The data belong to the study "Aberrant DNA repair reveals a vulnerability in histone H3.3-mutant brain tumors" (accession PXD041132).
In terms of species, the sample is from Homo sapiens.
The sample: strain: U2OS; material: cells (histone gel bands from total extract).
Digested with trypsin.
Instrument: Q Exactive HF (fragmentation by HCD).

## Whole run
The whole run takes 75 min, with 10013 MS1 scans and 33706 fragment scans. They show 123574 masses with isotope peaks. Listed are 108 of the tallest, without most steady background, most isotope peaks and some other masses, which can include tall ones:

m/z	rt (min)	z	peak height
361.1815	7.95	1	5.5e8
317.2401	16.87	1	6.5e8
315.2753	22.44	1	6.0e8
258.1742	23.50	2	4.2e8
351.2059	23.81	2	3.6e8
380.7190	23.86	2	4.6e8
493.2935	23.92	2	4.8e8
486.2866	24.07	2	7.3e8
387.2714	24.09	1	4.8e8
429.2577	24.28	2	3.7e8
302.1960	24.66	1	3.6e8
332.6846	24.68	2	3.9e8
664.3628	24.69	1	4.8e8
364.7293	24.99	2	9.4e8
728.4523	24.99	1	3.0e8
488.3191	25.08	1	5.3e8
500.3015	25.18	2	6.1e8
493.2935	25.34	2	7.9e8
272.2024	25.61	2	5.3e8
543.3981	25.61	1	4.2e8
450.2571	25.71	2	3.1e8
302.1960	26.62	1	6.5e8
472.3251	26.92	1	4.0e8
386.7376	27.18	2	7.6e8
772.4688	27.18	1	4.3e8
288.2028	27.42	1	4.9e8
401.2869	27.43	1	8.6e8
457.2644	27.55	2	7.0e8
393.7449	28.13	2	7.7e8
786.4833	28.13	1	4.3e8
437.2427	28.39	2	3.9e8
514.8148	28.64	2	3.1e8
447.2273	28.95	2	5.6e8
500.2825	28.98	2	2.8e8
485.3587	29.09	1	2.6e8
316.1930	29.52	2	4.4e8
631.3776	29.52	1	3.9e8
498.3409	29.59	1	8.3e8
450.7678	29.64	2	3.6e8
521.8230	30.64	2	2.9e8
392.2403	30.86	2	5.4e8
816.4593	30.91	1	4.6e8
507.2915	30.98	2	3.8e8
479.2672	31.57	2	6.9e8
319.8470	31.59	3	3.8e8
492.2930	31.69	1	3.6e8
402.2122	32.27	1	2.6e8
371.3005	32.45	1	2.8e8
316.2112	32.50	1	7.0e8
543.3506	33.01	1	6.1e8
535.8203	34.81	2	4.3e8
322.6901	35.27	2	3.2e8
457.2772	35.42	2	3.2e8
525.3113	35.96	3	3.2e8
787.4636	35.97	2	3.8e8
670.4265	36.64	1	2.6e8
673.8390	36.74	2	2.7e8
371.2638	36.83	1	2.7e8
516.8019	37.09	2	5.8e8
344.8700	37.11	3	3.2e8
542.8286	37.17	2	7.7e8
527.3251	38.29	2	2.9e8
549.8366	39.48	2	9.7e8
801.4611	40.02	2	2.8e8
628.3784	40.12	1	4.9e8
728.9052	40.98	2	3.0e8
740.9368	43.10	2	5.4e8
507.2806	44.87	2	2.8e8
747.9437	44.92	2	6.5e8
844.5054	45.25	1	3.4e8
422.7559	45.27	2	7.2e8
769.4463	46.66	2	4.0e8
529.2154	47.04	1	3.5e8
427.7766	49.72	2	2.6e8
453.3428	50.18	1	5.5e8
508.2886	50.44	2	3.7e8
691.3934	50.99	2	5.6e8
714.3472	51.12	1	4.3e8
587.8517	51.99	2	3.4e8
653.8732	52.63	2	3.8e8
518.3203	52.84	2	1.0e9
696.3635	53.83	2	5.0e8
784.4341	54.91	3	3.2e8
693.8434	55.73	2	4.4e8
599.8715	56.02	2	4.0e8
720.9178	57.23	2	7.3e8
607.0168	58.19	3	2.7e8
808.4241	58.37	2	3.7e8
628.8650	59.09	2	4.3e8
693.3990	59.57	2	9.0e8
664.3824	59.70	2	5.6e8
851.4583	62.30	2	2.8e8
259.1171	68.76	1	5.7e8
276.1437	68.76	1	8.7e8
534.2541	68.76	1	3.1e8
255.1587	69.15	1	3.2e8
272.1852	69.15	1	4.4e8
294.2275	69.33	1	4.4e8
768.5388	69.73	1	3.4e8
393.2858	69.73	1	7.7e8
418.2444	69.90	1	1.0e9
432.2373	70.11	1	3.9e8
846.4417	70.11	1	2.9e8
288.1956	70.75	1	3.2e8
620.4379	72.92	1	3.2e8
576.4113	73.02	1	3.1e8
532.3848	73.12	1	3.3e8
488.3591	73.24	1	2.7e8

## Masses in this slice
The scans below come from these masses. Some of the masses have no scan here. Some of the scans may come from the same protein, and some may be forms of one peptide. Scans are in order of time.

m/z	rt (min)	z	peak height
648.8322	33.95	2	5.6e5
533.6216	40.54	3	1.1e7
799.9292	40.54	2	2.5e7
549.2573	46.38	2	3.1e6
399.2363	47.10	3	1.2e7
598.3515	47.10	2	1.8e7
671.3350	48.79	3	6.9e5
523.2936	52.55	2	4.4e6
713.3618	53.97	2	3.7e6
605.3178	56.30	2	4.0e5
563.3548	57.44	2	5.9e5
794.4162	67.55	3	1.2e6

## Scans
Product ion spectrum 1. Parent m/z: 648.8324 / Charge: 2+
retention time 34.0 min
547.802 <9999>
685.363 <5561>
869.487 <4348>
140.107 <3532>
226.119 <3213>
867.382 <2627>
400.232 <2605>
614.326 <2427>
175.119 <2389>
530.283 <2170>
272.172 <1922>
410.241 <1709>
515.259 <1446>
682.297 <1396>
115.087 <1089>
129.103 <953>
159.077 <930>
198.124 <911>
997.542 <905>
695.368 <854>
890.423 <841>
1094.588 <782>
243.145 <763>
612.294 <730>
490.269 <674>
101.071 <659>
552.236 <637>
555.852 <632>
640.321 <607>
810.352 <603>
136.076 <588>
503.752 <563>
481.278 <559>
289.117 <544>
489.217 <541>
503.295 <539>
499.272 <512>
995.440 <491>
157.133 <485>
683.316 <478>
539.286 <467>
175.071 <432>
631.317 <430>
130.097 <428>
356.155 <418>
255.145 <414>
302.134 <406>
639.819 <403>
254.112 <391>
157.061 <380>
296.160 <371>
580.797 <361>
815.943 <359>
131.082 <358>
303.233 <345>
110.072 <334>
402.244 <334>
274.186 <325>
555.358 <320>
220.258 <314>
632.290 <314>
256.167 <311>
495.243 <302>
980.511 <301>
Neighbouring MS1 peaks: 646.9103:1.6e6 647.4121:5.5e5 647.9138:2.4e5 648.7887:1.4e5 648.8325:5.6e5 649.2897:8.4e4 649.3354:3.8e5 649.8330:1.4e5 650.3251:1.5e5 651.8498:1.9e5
Interpreted peaks: 175.119 -> y1+ +R, 272.172 -> y2+ +P, 400.232 -> y3+ +Q, 515.259 -> y4+ +D, 614.326 -> y5+ +V, 685.363 -> y6+ +A, 869.487 -> y7+ +K(+56.03), 997.542 -> y8+ +Q, 499.272 -> y8++, 1094.588 -> y9+ +P, 547.802 -> y9++, 612.294 -> b5+, 255.145 -> y2-NH3+, 980.511 -> y8-NH3+, 490.269 -> y8-H2O++, 539.286 -> y9-NH3++, 175.071 -> a2+, 639.819 -> precursor-H2O++, 640.321 -> precursor-NH3++, 198.124 -> internal PQ-CO, 226.119 -> internal PQ, 256.167 -> internal K(+56.03)A, 410.241 -> internal PQK(+56.03), 481.278 -> internal PQK(+56.03)A, 695.368 -> internal PQK(+56.03)AVD, 101.071 -> Imm-Q
Peptide call: SDPQK(+56.03)AVDQPR (0.90)
Source protein: Methyl-CpG-binding domain protein 3 (MBD3, O95983)

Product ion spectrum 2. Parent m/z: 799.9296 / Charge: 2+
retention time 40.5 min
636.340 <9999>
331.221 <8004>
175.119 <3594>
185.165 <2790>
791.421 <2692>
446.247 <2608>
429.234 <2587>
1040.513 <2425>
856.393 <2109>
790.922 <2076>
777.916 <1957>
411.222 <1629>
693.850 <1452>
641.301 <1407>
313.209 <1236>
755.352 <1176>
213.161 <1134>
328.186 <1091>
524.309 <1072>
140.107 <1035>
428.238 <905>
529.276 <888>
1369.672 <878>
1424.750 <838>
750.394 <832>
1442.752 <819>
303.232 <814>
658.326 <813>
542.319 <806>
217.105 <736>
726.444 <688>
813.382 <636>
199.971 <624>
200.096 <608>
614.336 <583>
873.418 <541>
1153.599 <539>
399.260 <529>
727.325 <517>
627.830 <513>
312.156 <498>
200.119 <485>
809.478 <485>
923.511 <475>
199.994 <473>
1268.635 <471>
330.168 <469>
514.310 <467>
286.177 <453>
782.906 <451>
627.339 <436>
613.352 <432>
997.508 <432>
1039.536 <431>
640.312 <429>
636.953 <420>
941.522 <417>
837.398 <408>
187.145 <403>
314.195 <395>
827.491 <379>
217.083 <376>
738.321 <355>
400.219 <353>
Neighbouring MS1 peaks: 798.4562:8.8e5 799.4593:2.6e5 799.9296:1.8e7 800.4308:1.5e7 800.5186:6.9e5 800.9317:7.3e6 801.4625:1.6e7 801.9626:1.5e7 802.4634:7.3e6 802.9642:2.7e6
Interpreted peaks: 175.119 -> y1+ +R, 331.221 -> y2+ +R, 446.247 -> y3+ +D, 658.326 -> y5+ +PD, 873.418 -> y7+ +TN, 529.276 -> y8++ +K(+56.03), 636.340 -> y10++ +TI, 693.850 -> y11++ +D, 750.394 -> y12++ +I, 213.161 -> b2+ +VI, 328.186 -> b3+ +D, 429.234 -> b4+ +T, 542.319 -> b5+ +I, 726.444 -> b6+ +K(+56.03), 827.491 -> b7+ +T, 941.522 -> b8+ +N, 1153.599 -> b10+ +PD, 1268.635 -> b11+ +D, 1424.750 -> b12+ +R, 313.209 -> y2-H2O+, 314.195 -> y2-NH3+, 428.238 -> y3-H2O+, 640.312 -> y5-H2O+, 641.301 -> y5-NH3+, 755.352 -> y6-NH3+, 856.393 -> y7-NH3+, 1039.536 -> y8-H2O+, 1040.513 -> y8-NH3+, 627.339 -> y10-H2O++, 627.830 -> y10-NH3++, 1369.672 -> y11-NH3+, 411.222 -> b4-H2O+, 524.309 -> b5-H2O+, 809.478 -> b7-H2O+, 923.511 -> b8-H2O+, 185.165 -> a2+, 790.922 -> precursor-H2O++, 791.421 -> precursor-NH3++, 217.083 -> internal DT, 286.177 -> internal K(+56.03)T, 312.156 -> internal IDT-H2O, 330.168 -> internal IDT, 399.260 -> internal TIK(+56.03), 400.219 -> internal K(+56.03)TN
Peptide call: VIDTIK(+56.03)TNPDDRR (0.90)
Source protein: Thymidylate synthase (TYMS, P04818)

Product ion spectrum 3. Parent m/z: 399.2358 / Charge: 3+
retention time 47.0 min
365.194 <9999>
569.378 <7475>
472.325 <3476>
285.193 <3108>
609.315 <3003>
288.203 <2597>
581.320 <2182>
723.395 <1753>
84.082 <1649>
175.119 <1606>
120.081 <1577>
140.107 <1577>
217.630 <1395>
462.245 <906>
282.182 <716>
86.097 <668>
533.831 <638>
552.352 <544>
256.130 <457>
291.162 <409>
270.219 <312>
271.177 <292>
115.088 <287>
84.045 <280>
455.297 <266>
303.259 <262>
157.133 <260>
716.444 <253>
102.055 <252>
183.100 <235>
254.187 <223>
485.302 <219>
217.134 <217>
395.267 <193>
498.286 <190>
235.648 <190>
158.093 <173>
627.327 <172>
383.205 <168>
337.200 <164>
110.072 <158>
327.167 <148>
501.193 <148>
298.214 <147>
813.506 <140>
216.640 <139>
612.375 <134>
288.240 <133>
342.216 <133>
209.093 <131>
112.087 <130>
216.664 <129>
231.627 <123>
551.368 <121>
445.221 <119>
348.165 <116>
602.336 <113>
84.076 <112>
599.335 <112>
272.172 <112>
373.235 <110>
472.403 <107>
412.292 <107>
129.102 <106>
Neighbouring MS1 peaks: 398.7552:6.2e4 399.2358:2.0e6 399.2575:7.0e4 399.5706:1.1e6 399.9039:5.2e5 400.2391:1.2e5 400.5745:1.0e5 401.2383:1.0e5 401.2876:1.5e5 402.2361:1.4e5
Interpreted peaks: 175.119 -> y1+ +R, 288.203 -> y2+ +L, 472.325 -> y3+ +K(+56.03), 569.378 -> y4+ +P, 285.193 -> y4++, 716.444 -> y5+ +F, 813.506 -> y6+ +P, 485.302 -> y7++ +R, 533.831 -> y8++ +P, 383.205 -> b3+ +EPR, 627.327 -> b5+ +PF, 158.093 -> y1-NH3+, 271.177 -> y2-NH3+, 455.297 -> y3-NH3+, 551.368 -> y4-H2O+, 552.352 -> y4-NH3+, 209.093 -> b2-H2O+, 365.194 -> b3-H2O+, 183.100 -> b3-H2O++, 462.245 -> b4-H2O+, 231.627 -> b4-H2O++, 609.315 -> b5-H2O+, 102.055 -> a1+, 599.335 -> a5+, 254.187 -> internal PK(+56.03)-CO, 270.219 -> internal K(+56.03)L-CO, 282.182 -> internal PK(+56.03), 298.214 -> internal K(+56.03)L, 395.267 -> internal PK(+56.03)L, 498.286 -> internal PRPF, 84.045 -> Imm-E-H2O, 86.097 -> Imm-L/I, 112.087 -> Imm-R-NH3, 120.081 -> Imm-F
Peptide call: EPRPFPK(+56.03)LR (0.90)
Source protein: Thymidylate synthase (TYMS, P04818)

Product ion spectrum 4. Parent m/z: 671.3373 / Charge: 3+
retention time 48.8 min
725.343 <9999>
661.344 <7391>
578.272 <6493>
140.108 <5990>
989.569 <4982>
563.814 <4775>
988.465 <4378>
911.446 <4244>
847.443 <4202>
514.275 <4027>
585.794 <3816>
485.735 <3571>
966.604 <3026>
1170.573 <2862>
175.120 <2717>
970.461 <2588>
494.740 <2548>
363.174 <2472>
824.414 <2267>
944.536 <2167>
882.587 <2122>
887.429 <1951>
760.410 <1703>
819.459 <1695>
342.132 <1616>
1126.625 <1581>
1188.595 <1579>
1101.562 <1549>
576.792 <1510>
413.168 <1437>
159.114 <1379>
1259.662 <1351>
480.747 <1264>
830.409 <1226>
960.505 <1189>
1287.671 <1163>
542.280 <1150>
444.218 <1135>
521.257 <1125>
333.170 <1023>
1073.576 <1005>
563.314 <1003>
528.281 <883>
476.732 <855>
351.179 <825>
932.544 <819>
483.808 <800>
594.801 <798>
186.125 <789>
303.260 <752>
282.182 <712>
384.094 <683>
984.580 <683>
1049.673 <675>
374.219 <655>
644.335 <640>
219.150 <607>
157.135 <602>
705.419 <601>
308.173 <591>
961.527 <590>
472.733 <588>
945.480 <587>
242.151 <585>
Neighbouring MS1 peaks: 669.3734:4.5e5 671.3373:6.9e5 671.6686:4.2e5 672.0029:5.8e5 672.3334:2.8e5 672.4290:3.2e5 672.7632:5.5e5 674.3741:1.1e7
Interpreted peaks: 175.120 -> y1+ +R, 374.219 -> y3+ +QA, 521.257 -> y4+ +M(+15.99), 578.272 -> y5+ +G, 725.343 -> y6+ +F, 363.174 -> y6++, 824.414 -> y7+ +V, 911.446 -> y8+ +S, 830.409 -> b7+, 887.429 -> b8+ +G, 444.218 -> b8++, 988.465 -> b9+ +T, 494.740 -> b9++, 1101.562 -> b10+ +L, 1188.595 -> b11+ +S, 594.801 -> b11++, 1287.671 -> b12+ +V, 644.335 -> b12++, 514.275 -> y5-CH4SO+, 661.344 -> y6-CH4SO+, 847.443 -> y8-CH4SO+, 970.461 -> b9-H2O+, 485.735 -> b9-H2O++, 542.280 -> b10-H2O++, 1170.573 -> b11-H2O+, 585.794 -> b11-H2O++, 157.135 -> a1+, 1259.662 -> a12+
Peptide call: K(+56.03)DDRTGTGTLSVFGM(+15.99)QAR (0.90)
Source protein: Thymidylate synthase (TYMS, P04818)

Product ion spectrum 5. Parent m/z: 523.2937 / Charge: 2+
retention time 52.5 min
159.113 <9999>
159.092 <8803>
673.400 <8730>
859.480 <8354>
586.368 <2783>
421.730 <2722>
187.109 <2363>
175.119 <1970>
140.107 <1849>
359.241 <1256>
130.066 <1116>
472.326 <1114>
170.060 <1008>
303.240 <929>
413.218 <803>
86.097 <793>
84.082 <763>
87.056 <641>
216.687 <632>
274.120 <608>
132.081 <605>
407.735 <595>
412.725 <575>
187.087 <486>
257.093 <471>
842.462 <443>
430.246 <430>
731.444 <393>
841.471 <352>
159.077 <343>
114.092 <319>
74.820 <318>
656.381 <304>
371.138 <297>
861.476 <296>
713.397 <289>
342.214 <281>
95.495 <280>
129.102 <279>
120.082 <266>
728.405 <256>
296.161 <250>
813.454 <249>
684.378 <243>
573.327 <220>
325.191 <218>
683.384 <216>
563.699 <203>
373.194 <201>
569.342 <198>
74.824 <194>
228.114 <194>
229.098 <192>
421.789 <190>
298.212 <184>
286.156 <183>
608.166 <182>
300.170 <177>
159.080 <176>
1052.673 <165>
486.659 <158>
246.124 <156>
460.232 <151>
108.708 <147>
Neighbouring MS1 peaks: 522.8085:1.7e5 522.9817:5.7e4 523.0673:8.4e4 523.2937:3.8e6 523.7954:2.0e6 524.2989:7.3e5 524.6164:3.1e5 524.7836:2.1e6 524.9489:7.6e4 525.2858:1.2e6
Interpreted peaks: 175.119 -> y1+ +R, 359.241 -> y2+ +K(+56.03), 472.326 -> y3+ +L, 586.368 -> y4+ +N, 673.400 -> y5+ +S, 859.480 -> y6+ +W, 430.246 -> y6++, 187.109 -> b2+ +SV, 342.214 -> y2-NH3+, 569.342 -> y4-NH3+, 656.381 -> y5-NH3+, 841.471 -> y6-H2O+, 842.462 -> y6-NH3+, 421.730 -> y6-NH3++, 159.113 -> a2+, 246.124 -> internal WS-CO, 274.120 -> internal WS, 286.156 -> internal VW, 298.212 -> internal LK(+56.03), 86.097 -> Imm-L/I, 87.056 -> Imm-N, 159.092 -> Imm-W
Peptide call: SVWSNLK(+56.03)R (0.90)
Source protein: Small ribosomal subunit protein uS5m (MRPS5, P82675)

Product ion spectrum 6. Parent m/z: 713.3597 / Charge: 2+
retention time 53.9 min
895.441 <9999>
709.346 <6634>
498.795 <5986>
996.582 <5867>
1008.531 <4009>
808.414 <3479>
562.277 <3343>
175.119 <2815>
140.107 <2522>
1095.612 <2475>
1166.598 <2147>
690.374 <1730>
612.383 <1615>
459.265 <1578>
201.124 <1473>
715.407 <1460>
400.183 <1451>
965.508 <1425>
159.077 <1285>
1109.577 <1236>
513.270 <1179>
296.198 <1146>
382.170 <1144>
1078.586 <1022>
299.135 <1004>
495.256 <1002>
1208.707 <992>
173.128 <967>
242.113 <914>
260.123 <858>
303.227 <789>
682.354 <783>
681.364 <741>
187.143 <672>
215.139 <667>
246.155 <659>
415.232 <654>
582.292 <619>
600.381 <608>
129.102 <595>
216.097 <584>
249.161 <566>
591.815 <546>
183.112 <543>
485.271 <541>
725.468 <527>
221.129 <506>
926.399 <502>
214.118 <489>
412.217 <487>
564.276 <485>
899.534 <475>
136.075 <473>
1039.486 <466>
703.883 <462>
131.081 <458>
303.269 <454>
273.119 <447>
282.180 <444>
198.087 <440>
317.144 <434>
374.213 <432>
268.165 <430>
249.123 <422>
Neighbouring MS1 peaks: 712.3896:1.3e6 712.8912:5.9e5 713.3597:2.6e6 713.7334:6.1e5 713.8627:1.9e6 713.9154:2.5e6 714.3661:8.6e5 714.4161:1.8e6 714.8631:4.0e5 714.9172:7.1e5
Interpreted peaks: 175.119 -> y1+ +R, 246.155 -> y2+ +A, 374.213 -> y3+ +Q, 562.277 -> y5+ +GM, 709.346 -> y6+ +F, 808.414 -> y7+ +V, 895.441 -> y8+ +S, 1008.531 -> y9+ +L, 1109.577 -> y10+ +T, 1166.598 -> y11+ +G, 159.077 -> b2+ +TG, 260.123 -> b3+ +T, 317.144 -> b4+ +G, 242.113 -> b3-H2O+, 299.135 -> b4-H2O+, 400.183 -> b5-H2O+, 513.270 -> b6-H2O+, 131.081 -> a2+, 173.128 -> internal LS-CO, 183.112 -> internal LS-H2O, 187.143 -> internal TL-CO, 198.087 -> internal GTG-H2O, 201.124 -> internal LS, 215.139 -> internal TL, 216.097 -> internal GTG
Peptide call: TGTGTLSVFGMQAR (0.99)
Source protein: Thymidylate synthase (TYMS, P04818)

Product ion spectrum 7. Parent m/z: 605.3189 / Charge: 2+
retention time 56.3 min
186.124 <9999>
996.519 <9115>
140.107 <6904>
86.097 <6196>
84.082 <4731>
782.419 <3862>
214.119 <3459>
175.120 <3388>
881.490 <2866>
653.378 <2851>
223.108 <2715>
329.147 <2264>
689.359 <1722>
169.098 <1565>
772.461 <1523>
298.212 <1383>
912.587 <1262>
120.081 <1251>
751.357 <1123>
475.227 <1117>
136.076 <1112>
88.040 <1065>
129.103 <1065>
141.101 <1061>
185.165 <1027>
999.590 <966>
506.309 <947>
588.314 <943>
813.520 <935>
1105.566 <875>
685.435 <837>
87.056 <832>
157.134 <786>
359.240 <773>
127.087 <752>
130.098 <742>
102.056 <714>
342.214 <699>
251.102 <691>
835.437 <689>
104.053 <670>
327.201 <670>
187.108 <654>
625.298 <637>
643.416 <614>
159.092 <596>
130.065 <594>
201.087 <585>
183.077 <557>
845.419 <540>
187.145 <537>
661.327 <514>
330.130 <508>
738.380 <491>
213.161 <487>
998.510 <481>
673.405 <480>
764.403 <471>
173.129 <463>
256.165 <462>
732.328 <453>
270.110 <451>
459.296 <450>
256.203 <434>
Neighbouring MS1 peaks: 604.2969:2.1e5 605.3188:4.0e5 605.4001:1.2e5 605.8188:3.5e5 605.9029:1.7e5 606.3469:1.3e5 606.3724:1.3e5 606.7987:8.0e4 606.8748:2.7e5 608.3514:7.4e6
Interpreted peaks: 175.120 -> y1+ +R, 359.240 -> y2+ +K(+56.03), 506.309 -> y3+ +F, 653.378 -> y4+ +F, 782.419 -> y5+ +E, 881.490 -> y6+ +V, 996.519 -> y7+ +D, 214.119 -> b2+ +NV, 329.147 -> b3+ +D, 342.214 -> y2-NH3+, 764.403 -> y5-H2O+, 87.056 -> a1+, 186.124 -> a2+, 88.040 -> Imm-D, 102.056 -> Imm-E, 120.081 -> Imm-F
Peptide call: NVDVEFFK(+56.03)R (0.90)
Source protein: Microtubule-associated protein 1B (MAP1B, P46821)

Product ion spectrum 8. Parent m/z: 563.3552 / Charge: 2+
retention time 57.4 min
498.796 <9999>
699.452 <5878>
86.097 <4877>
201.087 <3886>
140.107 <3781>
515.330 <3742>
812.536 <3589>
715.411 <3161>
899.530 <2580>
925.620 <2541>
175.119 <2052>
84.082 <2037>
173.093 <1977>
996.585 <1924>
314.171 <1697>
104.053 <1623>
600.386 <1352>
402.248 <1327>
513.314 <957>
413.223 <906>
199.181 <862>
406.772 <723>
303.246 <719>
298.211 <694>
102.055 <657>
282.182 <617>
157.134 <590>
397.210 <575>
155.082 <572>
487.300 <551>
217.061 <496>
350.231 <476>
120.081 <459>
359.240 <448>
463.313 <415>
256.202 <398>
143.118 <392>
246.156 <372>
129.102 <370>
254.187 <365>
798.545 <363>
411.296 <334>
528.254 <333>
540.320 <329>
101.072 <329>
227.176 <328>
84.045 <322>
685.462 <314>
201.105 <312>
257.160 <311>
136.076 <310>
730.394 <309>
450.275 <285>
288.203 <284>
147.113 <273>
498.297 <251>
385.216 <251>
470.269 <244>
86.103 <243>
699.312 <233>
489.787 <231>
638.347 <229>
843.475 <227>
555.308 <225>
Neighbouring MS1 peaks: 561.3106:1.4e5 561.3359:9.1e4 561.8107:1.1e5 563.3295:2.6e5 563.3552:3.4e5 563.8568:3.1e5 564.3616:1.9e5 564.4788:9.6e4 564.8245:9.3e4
Interpreted peaks: 175.119 -> y1+ +R, 288.203 -> y2+ +L, 402.248 -> y3+ +N, 515.330 -> y4+ +I, 699.452 -> y5+ +K(+56.03), 350.231 -> y5++, 812.536 -> y6+ +L, 406.772 -> y6++, 925.620 -> y7+ +L, 463.313 -> y7++, 201.087 -> b2+ +AE, 314.171 -> b3+ +L, 385.216 -> y3-NH3+, 173.093 -> a2+, 199.181 -> internal LL-CO, 227.176 -> internal LL, 298.211 -> internal LK(+56.03), 411.296 -> internal LLK(+56.03), 84.045 -> Imm-E-H2O, 86.097 -> Imm-L/I, 102.055 -> Imm-E
Peptide call: AELLK(+56.03)INLR (0.90)
Source protein: Katanin p60 ATPase-containing subunit A-like 1 (KATNAL1, Q9BW62)

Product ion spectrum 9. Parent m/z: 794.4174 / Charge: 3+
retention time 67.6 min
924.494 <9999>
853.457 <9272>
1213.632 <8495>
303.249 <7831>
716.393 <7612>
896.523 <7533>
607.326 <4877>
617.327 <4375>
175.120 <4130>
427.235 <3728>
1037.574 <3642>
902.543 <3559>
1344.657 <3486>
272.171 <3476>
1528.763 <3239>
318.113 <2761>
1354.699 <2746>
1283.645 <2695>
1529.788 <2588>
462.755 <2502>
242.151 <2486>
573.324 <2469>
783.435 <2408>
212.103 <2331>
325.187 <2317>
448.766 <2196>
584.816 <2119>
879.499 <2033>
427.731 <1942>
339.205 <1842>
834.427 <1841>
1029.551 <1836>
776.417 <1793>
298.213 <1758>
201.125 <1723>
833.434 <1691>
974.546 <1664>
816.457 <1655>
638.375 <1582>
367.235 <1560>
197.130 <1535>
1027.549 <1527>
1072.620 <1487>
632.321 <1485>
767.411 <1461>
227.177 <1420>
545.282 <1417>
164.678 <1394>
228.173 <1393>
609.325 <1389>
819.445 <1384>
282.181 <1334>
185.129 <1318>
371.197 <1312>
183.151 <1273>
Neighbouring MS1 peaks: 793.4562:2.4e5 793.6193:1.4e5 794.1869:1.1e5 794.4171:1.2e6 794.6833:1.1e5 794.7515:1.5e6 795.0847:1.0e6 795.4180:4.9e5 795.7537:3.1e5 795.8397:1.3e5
Interpreted peaks: 175.120 -> y1+ +R, 617.327 -> y5+, 716.393 -> y6+ +V, 853.457 -> y7+ +H, 427.235 -> y7++, 924.494 -> y8+ +A, 462.755 -> y8++, 1037.574 -> y9+ +L, 584.816 -> y10++ +M, 1283.645 -> y11+ +D, 1354.699 -> y12+ +A, 783.435 -> b6+, 896.523 -> b7+ +L, 448.766 -> b7++, 1027.549 -> b8+ +M, 1213.632 -> b10+ +AD, 607.326 -> b10++, 1344.657 -> b11+ +M, 1528.763 -> b13+ +LA, 833.434 -> b14++ +H, 879.499 -> b7-NH3+, 185.129 -> internal AL, 318.113 -> internal MAD
Peptide call: K(+56.03)RLEEALMADMLAHVEELAR (0.50) or (+56.03)-KRLEEALMADMLAHVEELAR (0.35)
Source protein: Methyl-CpG-binding domain protein 3 (MBD3, O95983)

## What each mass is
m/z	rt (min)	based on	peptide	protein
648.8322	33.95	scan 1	SDPQK(+56.03)AVDQPR	MBD3
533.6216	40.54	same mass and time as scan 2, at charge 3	VIDTIK(+56.03)TNPDDRR	TYMS
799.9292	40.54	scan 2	VIDTIK(+56.03)TNPDDRR	TYMS
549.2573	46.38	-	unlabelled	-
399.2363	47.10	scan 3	EPRPFPK(+56.03)LR	TYMS
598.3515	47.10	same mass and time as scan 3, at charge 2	EPRPFPK(+56.03)LR	TYMS
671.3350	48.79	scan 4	K(+56.03)DDRTGTGTLSVFGM(+15.99)QAR	TYMS
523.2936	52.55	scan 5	SVWSNLK(+56.03)R	MRPS5
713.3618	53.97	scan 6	TGTGTLSVFGMQAR	TYMS
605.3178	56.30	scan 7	NVDVEFFK(+56.03)R	MAP1B
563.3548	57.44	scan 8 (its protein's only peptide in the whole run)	AELLK(+56.03)INLR	KATNAL1 (rests on one peptide)
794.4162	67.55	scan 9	K(+56.03)RLEEALMADMLAHVEELAR (site uncertain)	MBD3

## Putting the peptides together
- Scans 1 and 9: 2 peptides of Methyl-CpG-binding domain protein 3 (MBD3, O95983). These scans cover residues 125-135 and 237-256 of its 291 residues.
- Scans 2, 3, 4 and 6: 4 peptides of Thymidylate synthase (TYMS, P04818). These scans cover residues 47-64, 164-176 and 272-280 of its 313 residues.